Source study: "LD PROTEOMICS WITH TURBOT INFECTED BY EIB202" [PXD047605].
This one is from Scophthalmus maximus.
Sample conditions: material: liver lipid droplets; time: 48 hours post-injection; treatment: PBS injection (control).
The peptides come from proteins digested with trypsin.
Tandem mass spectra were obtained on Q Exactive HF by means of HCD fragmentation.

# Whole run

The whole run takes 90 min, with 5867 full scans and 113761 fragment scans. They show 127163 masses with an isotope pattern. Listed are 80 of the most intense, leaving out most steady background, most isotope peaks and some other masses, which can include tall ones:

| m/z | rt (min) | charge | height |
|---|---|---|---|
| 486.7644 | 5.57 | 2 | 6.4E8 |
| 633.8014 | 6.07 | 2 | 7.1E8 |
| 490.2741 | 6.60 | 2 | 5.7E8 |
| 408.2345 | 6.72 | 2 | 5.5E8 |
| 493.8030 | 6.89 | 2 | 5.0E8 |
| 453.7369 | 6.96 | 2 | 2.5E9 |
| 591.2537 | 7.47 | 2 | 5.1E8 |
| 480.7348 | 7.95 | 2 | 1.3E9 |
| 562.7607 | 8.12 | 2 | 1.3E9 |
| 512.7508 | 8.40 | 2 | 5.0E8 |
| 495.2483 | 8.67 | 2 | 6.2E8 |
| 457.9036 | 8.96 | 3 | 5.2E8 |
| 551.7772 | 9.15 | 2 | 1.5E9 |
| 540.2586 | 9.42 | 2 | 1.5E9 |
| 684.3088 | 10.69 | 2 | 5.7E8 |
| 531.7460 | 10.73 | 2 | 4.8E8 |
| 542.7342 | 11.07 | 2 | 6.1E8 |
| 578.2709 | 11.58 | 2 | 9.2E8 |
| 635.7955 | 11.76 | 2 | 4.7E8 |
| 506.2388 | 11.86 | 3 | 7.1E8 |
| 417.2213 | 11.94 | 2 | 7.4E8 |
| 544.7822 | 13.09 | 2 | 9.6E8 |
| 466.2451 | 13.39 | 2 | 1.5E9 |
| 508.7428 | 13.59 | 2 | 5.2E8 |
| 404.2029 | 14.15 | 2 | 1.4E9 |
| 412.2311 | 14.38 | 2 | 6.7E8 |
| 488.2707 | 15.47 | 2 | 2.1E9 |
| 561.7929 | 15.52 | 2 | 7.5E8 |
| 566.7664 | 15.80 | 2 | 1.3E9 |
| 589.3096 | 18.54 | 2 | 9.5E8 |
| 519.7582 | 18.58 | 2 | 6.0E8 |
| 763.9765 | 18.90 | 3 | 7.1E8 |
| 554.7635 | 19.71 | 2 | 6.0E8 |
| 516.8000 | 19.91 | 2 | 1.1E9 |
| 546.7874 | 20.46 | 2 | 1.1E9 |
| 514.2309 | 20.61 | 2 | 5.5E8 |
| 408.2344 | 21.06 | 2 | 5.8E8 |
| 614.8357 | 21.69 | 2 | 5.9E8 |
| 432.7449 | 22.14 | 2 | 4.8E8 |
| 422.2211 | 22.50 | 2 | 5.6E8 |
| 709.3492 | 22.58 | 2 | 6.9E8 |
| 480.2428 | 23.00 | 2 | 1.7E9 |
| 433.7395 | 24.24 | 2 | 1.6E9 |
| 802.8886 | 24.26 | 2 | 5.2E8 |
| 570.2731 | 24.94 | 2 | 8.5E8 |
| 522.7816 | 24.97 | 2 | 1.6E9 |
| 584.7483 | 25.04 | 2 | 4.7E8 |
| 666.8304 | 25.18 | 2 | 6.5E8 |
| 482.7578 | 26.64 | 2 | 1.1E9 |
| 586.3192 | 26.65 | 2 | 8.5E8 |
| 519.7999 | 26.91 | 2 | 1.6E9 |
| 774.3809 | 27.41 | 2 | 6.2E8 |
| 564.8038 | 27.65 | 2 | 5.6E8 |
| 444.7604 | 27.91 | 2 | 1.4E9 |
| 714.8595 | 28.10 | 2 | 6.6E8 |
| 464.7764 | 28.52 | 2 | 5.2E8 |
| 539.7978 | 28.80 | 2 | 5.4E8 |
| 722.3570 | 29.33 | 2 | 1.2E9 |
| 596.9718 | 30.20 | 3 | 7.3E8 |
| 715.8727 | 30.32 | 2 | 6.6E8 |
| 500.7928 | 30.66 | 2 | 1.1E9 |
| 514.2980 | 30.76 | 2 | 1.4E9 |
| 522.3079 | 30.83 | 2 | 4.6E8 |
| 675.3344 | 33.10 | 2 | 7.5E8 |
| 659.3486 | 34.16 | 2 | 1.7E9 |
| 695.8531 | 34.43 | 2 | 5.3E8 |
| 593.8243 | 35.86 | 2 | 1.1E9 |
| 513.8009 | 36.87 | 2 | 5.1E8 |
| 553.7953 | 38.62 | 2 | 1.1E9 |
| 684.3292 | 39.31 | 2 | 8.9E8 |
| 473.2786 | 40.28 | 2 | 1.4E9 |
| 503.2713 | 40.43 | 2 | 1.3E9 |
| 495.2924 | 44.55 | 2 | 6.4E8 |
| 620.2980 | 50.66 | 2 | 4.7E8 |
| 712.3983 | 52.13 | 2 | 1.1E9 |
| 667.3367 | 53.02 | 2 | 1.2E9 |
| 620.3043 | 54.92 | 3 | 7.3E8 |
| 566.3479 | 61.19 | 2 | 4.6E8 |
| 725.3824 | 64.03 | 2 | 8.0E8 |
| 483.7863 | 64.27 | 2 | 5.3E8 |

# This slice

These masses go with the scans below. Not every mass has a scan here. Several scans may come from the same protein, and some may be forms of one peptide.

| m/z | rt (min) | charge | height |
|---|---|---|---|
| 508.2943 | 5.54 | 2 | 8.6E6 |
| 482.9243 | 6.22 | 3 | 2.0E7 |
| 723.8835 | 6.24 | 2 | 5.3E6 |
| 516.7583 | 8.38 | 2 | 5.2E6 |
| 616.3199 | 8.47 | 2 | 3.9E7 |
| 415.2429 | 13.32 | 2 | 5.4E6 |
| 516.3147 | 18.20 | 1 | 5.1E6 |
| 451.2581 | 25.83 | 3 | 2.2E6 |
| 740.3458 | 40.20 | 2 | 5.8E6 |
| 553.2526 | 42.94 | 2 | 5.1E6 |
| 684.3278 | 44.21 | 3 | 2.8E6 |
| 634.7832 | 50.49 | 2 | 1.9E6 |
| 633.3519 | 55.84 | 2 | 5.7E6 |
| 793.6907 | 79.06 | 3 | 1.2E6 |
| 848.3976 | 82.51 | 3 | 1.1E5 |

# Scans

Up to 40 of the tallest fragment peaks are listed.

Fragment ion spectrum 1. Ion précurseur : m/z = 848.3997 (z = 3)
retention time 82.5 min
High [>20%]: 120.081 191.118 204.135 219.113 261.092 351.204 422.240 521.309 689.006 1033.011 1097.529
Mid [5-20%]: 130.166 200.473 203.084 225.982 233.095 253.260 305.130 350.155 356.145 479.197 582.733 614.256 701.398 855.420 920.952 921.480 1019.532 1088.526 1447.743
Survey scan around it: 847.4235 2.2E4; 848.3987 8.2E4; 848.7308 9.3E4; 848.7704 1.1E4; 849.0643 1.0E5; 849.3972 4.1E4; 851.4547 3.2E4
Interpretation: not identified

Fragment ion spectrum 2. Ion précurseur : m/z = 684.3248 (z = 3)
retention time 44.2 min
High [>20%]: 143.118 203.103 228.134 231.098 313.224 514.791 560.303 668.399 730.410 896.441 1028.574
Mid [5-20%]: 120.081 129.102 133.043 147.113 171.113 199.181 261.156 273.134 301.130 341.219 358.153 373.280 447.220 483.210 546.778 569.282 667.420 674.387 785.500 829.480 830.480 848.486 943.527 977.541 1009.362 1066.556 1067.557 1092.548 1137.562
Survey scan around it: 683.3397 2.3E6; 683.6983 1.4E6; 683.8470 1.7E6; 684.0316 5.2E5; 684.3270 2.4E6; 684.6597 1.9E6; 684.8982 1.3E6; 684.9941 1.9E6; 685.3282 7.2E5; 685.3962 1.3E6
Interpretation: SM(ox)GLSDSGEEVNVGILADGGK
Confidence in the match: 90%
Protein: Protein disulfide-isomerase (pdia4, A0A8D3BK19)
Ion assignments: 730.41 is y8; 560.30 is y6; 147.11 is y1; 943.53 is y10; 830.48 is y9 iso1; 829.48 is y9; 447.22 is y5; 261.16 is y3; 129.10 is y1-H2O
Further peaks fit a co-eluting peptide: LGGIPTGVVAVETR [z=2] - 171.11 is b2; 228.13 is b3; 341.22 is b4; 674.39 is y6; 1028.57 is y10

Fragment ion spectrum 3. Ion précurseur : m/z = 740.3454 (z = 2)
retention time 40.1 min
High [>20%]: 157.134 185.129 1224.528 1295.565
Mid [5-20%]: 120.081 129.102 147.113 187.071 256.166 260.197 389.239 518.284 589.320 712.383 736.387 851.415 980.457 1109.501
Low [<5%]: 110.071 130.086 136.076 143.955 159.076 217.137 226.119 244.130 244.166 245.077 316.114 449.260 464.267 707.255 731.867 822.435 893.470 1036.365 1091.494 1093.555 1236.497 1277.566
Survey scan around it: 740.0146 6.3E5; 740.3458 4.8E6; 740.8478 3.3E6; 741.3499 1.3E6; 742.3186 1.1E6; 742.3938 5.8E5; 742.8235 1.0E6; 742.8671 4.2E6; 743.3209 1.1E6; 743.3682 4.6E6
Interpretation: AIADEEDFAEELK
Confidence in the match: 99%
Protein: Protein disulfide-isomerase (pdia4, A0A8D3BK19)
Ion assignments: 157.13 is a2; 1295.57 is y11; 185.13 is b2; 1224.53 is y10; 980.46 is y8; 851.42 is y7; 1109.50 is y9; 129.10 is y1-H2O; 736.39 is y6; 589.32 is y5; 147.11 is y1; 518.28 is y4; 256.17 is b3; 120.08 is imm F; 187.07 is internal AD; 389.24 is y3; 260.20 is y2; 316.11 is internal ADE; 1091.49 is y9-H2O; 130.09 is y1-NH3; 245.08 is internal DE; 159.08 is internal AD-CO

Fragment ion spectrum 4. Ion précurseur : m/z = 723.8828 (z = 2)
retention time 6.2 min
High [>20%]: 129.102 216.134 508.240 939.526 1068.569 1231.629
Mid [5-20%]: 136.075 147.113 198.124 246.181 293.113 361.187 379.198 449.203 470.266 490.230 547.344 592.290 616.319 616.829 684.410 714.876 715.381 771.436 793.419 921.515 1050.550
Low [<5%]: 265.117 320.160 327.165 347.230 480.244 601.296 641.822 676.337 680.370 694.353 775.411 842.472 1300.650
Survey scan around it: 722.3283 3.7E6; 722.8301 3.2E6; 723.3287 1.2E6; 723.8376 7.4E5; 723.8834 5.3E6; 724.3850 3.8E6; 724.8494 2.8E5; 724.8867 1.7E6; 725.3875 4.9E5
Interpretation: SKYEPASHSLTVK
Confidence in the match: 99%
Protein: Protein disulfide-isomerase (pdia4, A0A8D3BK19)
Ion assignments: 939.53 is y9; 129.10 is y1-H2O; 216.13 is b2; 1231.63 is y11; 508.24 is b4; 1068.57 is y10; 379.20 is b3; 470.27 is y9^2; 361.19 is b3-H2O; 147.11 is y1; 715.38 is precursor-H2O^2 iso1; 714.88 is precursor-H2O^2; 198.12 is b2-H2O; 616.32 is y11^2; 592.29 is b11-H2O^2; 293.11 is internal YE; 1050.55 is y10-H2O; 547.34 is y5; 490.23 is b4-H2O; 771.44 is y7; 684.41 is y6; 246.18 is y2; 921.52 is y9-H2O; 136.08 is imm Y; 347.23 is y3; 680.37 is y12^2; 601.30 is b11^2; 1300.65 is b12; 842.47 is y8; 641.82 is b12-H2O^2; 480.24 is a4; 265.12 is internal YE-CO

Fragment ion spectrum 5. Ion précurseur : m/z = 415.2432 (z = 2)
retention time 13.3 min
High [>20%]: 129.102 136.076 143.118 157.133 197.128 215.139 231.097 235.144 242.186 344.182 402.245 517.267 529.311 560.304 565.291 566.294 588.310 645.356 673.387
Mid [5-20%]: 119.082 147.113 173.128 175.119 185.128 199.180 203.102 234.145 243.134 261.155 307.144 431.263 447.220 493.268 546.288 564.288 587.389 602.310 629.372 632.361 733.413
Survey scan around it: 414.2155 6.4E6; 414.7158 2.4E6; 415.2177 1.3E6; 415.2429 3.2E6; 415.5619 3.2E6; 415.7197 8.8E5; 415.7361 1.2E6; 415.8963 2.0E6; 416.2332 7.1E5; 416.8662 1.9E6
Compared with scan 2, this peptide measures about 1221.48 Da lighter. Recurring here: scan 2's y1, y3, y5 and y6.
Interpretation: VGILADGGK
Confidence in the match: 90%
Could also be: AIVDGNLK, 5%
Protein: Protein disulfide-isomerase (pdia4, A0A8D3BK19)
Ion assignments under the best match: 129.10 is a2; 560.30 is y6; 242.19 is a3; 673.39 is y7; 147.11 is y1; 447.22 is y5; 261.16 is y3

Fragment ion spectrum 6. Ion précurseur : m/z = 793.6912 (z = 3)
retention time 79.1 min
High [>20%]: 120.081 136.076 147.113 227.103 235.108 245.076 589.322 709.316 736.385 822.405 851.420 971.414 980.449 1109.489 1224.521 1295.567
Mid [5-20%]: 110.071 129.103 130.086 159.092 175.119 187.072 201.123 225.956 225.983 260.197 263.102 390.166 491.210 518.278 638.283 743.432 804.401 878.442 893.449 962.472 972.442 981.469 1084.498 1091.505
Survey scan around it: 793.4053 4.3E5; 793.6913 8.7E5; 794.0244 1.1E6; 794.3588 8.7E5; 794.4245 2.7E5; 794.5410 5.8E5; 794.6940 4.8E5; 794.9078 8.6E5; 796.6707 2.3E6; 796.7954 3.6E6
Compared with scan 3, this peptide measures about 899.38 Da heavier. Recurring here: that scan's y4, y5, y6, y7, y8, y9, y10 and y11. Shifted by that mass: scan 3's b2 to 1084.50 (b9 here).
Interpretation: DFPEYTFAIADEEDFAEELK
Confidence in the match: 99%
Protein: Protein disulfide-isomerase (pdia4, A0A8D3BK19)
Ion assignments: 235.11 is a2; 120.08 is imm F; 1224.52 is y10; 709.32 is internal PEYTFA; 851.42 is y7; 1295.57 is y11; 980.45 is y8; 589.32 is y5; 136.08 is imm Y; 147.11 is y1; 736.39 is y6; 1109.49 is y9; 971.41 is b8; 227.10 is internal PE; 245.08 is internal DE; 518.28 is y4; 260.20 is y2; 129.10 is y1-H2O; 263.10 is b2; 390.17 is internal PEY; 638.28 is internal PEYTF; 130.09 is y1-NH3; 187.07 is internal AD; 491.21 is internal PEYT; 1084.50 is b9; 1091.51 is y9-H2O

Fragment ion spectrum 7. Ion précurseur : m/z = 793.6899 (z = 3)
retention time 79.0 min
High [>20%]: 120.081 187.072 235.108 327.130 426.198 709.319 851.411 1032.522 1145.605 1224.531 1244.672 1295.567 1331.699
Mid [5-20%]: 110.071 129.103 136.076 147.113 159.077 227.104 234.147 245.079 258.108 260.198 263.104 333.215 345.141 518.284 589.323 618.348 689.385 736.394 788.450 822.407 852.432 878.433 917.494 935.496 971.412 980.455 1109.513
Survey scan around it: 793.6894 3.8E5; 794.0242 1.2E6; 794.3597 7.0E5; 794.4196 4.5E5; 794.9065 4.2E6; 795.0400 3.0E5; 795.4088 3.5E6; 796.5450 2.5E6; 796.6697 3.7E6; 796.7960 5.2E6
Same precursor as scan 6 and at about the same time. Shared peaks include scan 6's y4, y5, y6, y7, y8, y9, y10 and y11.
Interpretation: DFPEYTFAIADEEDFAEELK
Confidence in the match: 99%
Protein: Protein disulfide-isomerase (pdia4, A0A8D3BK19)
Ion assignments: 235.11 is a2; 120.08 is imm F; 709.32 is internal PEYTFA; 1295.57 is y11; 851.41 is y7; 1224.53 is y10; 980.46 is y8; 147.11 is y1; 736.39 is y6; 589.32 is y5; 1109.51 is y9; 971.41 is b8; 263.10 is b2; 136.08 is imm Y; 518.28 is y4; 260.20 is y2; 129.10 is y1-H2O

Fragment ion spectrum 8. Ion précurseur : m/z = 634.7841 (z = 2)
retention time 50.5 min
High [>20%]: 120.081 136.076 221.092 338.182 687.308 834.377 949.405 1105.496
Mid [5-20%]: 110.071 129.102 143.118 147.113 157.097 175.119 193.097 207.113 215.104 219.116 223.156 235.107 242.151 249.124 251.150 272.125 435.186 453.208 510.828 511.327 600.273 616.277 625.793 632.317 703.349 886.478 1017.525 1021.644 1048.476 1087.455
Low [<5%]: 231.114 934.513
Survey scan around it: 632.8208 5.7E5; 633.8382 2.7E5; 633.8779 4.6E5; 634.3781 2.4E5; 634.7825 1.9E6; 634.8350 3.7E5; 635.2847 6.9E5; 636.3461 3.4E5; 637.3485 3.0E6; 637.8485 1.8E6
Interpretation: YGVDFSFDYR
Confidence in the match: 99%
Protein: Protein disulfide-isomerase (pdia4, A0A8D3BK19)
Ion assignments: 136.08 is imm Y; 949.41 is y7; 338.18 is y2; 221.09 is b2; 687.31 is y5; 834.38 is y6; 1105.50 is y9; 120.08 is imm F; 129.10 is internal GV-CO; 175.12 is y1; 1048.48 is y8; 435.19 is b4; 235.11 is internal FS; 600.27 is y4; 193.10 is a2; 272.13 is internal GVD; 453.21 is y3; 215.10 is internal VD; 157.10 is internal GV; 207.11 is internal FS-CO

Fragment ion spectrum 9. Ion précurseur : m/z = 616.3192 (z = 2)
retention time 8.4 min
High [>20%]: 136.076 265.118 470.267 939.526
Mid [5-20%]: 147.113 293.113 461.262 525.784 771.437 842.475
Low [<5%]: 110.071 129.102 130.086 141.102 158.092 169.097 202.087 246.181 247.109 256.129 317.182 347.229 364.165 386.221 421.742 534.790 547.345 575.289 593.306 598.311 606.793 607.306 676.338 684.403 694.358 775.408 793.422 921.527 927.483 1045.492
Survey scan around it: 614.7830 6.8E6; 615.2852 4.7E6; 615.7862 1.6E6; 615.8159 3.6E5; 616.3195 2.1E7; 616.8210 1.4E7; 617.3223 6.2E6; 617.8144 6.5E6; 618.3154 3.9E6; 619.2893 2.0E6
Relative to scan 4, this peptide measures about 215.13 Da lighter. Shared peaks include that scan's y2, y3, y5, y6, y7, y8, y9 and y9^2. Moved by the same mass: that scan's b4 to 293.11 (b2 here).
Interpretation: YEPASHSLTVK
Confidence in the match: 99%
Protein: Protein disulfide-isomerase (pdia4, A0A8D3BK19)
Ion assignments: 470.27 is y9^2; 939.53 is y9; 265.12 is a2; 136.08 is imm Y; 293.11 is b2; 771.44 is y7; 147.11 is y1; 525.78 is y10-H2O^2; 461.26 is y9-H2O^2; 842.48 is y8; 169.10 is internal PA; 141.10 is internal PA-CO; 684.40 is y6; 129.10 is y1-H2O; 547.35 is y5; 386.22 is y7^2; 130.09 is y1-NH3; 421.74 is y8^2; 256.13 is internal PAS; 593.31 is internal PASHSL; 246.18 is y2; 347.23 is y3; 110.07 is imm H; 534.79 is y10^2

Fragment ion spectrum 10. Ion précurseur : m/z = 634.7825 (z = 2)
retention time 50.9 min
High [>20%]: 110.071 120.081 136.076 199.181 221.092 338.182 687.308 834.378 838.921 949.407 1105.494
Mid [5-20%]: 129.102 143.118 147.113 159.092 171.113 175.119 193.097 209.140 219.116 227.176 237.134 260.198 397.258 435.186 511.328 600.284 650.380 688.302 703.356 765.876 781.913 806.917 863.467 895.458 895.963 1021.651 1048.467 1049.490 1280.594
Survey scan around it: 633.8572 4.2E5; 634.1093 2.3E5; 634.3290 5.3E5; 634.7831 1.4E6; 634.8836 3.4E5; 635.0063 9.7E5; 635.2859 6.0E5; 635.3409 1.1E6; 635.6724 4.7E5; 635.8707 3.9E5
The same precursor as scan 8 and at about the same time. Recurring here: that scan's y1, y2, y4, y5, y6, y7, y8 and y9.
Interpretation: YGVDFSFDYR
Confidence in the match: 99%
Protein: Protein disulfide-isomerase (pdia4, A0A8D3BK19)
Ion assignments: 136.08 is imm Y; 949.41 is y7; 338.18 is y2; 221.09 is b2; 834.38 is y6; 687.31 is y5; 1105.49 is y9; 120.08 is imm F; 175.12 is y1; 1048.47 is y8; 193.10 is a2; 435.19 is b4; 600.28 is y4

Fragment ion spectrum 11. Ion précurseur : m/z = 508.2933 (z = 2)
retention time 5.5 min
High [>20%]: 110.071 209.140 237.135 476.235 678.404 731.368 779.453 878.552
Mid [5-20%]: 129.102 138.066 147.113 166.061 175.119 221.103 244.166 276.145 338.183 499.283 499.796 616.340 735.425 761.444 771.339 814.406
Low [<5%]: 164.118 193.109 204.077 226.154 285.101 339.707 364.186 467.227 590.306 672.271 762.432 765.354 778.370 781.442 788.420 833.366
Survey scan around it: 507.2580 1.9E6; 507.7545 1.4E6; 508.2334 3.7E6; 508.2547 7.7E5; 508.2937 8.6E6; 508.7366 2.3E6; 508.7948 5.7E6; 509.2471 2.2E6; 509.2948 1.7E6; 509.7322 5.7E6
Interpretation: HVTPLVGHR
Confidence in the match: 90%
Protein: Protein disulfide-isomerase (pdia4, A0A8D3BK19)
Ion assignments: 110.07 is imm H; 779.45 is y7; 237.14 is b2; 209.14 is a2; 678.40 is y6; 175.12 is y1; 338.18 is b3; 499.28 is precursor-H2O^2; 761.44 is y7-H2O; 762.43 is y7-NH3; 339.71 is y6^2

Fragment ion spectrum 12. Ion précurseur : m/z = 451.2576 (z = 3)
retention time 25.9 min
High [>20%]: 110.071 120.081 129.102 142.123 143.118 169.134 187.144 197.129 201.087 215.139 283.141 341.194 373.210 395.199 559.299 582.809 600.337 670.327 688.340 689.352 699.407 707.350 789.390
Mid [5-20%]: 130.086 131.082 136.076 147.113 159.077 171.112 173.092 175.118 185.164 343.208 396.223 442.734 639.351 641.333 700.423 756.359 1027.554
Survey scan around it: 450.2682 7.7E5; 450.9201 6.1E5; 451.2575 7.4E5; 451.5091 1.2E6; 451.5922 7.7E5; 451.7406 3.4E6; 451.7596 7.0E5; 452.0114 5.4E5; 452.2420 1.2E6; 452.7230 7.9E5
Interpretation: ASPGQIVVVQPEK
Confidence in the match: 90%
Protein: Protein disulfide-isomerase (pdia4, A0A8D3BK19)
Ion assignments: 373.21 is y3; 699.41 is y6; 129.10 is y1-H2O; 600.34 is y5; 159.08 is b2; 147.11 is y1; 131.08 is a2; 130.09 is y1-NH3

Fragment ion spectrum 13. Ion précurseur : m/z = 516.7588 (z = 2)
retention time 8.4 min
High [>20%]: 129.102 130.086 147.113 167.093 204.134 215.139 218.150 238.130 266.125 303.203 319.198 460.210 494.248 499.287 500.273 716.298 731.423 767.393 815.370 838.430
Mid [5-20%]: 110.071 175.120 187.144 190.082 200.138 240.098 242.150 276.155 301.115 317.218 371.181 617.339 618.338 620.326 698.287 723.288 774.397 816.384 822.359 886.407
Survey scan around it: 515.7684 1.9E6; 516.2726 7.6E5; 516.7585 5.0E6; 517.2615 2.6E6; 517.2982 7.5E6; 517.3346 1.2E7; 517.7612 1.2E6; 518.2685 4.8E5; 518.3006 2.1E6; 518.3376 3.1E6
Interpretation: H(cam)AFSSEVAK
Confidence in the match: 65%
Could also be: (cam)-HAFSSEVAK, 20%
Protein: Protein disulfide-isomerase (pdia4, A0A8D3BK19)
Ion assignments under the best match: 167.09 is a1; 147.11 is y1; 716.30 is b6; 767.39 is y7; 129.10 is y1-H2O; 838.43 is y8; 266.13 is b2; 218.15 is y2; 238.13 is a2; 815.37 is b7; 130.09 is y1-NH3; 886.41 is b8; 698.29 is b6-H2O; 317.22 is y3; 620.33 is y6; 110.07 is imm H; 200.14 is y2-H2O

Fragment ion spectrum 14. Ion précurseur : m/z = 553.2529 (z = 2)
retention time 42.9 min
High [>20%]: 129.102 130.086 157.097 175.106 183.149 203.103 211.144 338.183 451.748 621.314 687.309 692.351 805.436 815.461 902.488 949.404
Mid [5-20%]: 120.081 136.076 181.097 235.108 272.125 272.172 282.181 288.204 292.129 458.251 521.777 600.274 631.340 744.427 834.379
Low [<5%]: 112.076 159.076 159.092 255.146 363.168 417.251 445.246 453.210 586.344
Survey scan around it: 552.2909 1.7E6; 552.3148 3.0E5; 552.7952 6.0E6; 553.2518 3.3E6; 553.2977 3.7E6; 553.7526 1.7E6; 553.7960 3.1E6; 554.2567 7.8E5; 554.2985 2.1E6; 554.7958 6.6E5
Relative to scan 10, this peptide measures about 163.06 Da lighter. The peaks in common include scan 10's y2, y4, y5, y6 and y7. Shifted by that mass: scan 10's b4 to 272.13 (b3 here).
Interpretation: GVDFSFDYR
Confidence in the match: 99%
Protein: Protein disulfide-isomerase (pdia4, A0A8D3BK19)
Ion assignments: 129.10 is a2; 949.40 is y7; 157.10 is b2; 338.18 is y2; 687.31 is y5; 136.08 is imm Y; 834.38 is y6; 272.13 is b3; 120.08 is imm F; 600.27 is y4; 292.13 is y4-NH3^2; 453.21 is y3

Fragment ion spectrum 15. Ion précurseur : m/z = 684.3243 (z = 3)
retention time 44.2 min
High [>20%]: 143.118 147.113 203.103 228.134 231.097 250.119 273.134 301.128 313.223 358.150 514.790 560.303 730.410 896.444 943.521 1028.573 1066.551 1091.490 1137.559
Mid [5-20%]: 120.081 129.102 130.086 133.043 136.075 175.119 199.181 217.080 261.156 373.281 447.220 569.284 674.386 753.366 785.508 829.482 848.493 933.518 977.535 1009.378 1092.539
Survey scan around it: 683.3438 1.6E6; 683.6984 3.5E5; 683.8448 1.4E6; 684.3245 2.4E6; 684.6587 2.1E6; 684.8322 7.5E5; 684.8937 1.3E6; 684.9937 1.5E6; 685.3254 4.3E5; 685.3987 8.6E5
The same precursor as scan 2 and at about the same time. The peaks in common include that scan's y1, y3, y5, y6, y8, y9 and y10.
Interpretation: SM(ox)GLSDSGEEVNVGILADGGK
Confidence in the match: 90%
Protein: Protein disulfide-isomerase (pdia4, A0A8D3BK19)
Ion assignments: 730.41 is y8; 147.11 is y1; 560.30 is y6; 943.52 is y10; 1009.38 is b10; 447.22 is y5; 829.48 is y9; 129.10 is y1-H2O; 261.16 is y3; 130.09 is y1-NH3
Further peaks fit a co-eluting peptide: TEC(cam)ENDFVLIK [z=2] - 231.10 is b2; 373.28 is y3; 848.49 is y7; 977.54 is y8; 1137.56 is y9

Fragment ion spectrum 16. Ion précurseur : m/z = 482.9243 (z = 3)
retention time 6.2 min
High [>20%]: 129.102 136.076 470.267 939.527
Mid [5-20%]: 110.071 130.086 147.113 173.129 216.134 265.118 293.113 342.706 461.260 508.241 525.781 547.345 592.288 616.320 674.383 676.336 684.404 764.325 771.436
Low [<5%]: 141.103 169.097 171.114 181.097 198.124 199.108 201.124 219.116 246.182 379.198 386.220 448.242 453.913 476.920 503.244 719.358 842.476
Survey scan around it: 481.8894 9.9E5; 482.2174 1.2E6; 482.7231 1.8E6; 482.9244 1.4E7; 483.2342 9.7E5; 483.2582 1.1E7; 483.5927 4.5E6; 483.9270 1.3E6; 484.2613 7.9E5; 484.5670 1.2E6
Same neutral mass as scan 4, in a different charge state and at about the same time. Shared peaks include scan 4's y2, y5, y6, y7, y8, y9, y9^2 and y11^2.
Interpretation: SKYEPASHSLTVK
Confidence in the match: 99%
Protein: Protein disulfide-isomerase (pdia4, A0A8D3BK19)
Ion assignments: 129.10 is y1-H2O; 470.27 is y9^2; 939.53 is y9; 136.08 is imm Y; 265.12 is internal YE-CO; 216.13 is b2; 147.11 is y1; 525.78 is y10-H2O^2; 293.11 is internal YE; 616.32 is y11^2; 173.13 is internal SL-CO; 130.09 is y1-NH3; 547.35 is y5; 771.44 is y7; 110.07 is imm H; 592.29 is b11-H2O^2; 684.40 is y6; 461.26 is y9-H2O^2; 676.34 is b6; 342.71 is y6^2; 508.24 is b4; 453.91 is y12^3; 198.12 is b2-H2O; 842.48 is y8; 181.10 is b3-H2O^2; 379.20 is b3; 169.10 is internal PA; 386.22 is y7^2; 201.12 is internal SL; 199.11 is b2-NH3; 246.18 is y2; 476.92 is precursor-H2O^3; 141.10 is internal PA-CO

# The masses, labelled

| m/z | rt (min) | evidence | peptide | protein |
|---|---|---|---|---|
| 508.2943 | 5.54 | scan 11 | HVTPLVGHR | pdia4 |
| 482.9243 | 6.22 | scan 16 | SKYEPASHSLTVK | pdia4 |
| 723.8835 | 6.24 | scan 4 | SKYEPASHSLTVK | pdia4 |
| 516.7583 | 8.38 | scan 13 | H(cam)AFSSEVAK (site uncertain) | pdia4 |
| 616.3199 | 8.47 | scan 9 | YEPASHSLTVK | pdia4 |
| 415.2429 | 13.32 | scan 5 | VGILADGGK | pdia4 |
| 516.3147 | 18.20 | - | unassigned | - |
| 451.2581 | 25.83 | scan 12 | ASPGQIVVVQPEK | pdia4 |
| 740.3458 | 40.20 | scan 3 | AIADEEDFAEELK | pdia4 |
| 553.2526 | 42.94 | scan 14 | GVDFSFDYR | pdia4 |
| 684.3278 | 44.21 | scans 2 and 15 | SM(ox)GLSDSGEEVNVGILADGGK | pdia4 |
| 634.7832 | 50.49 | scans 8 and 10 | YGVDFSFDYR | pdia4 |
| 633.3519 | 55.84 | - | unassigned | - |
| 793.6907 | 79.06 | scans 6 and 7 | DFPEYTFAIADEEDFAEELK | pdia4 |
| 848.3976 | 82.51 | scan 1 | unassigned | - |

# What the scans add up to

- Scans 2, 3, 4, 5, 6, 7, 8, 9, 10, 11, 12, 13, 14, 15 and 16: 11 peptides of Protein disulfide-isomerase (pdia4, A0A8D3BK19). These scans cover residues 393-401, 405-417, 420-432, 447-455, 474-483 and 499-539 of its 700 residues.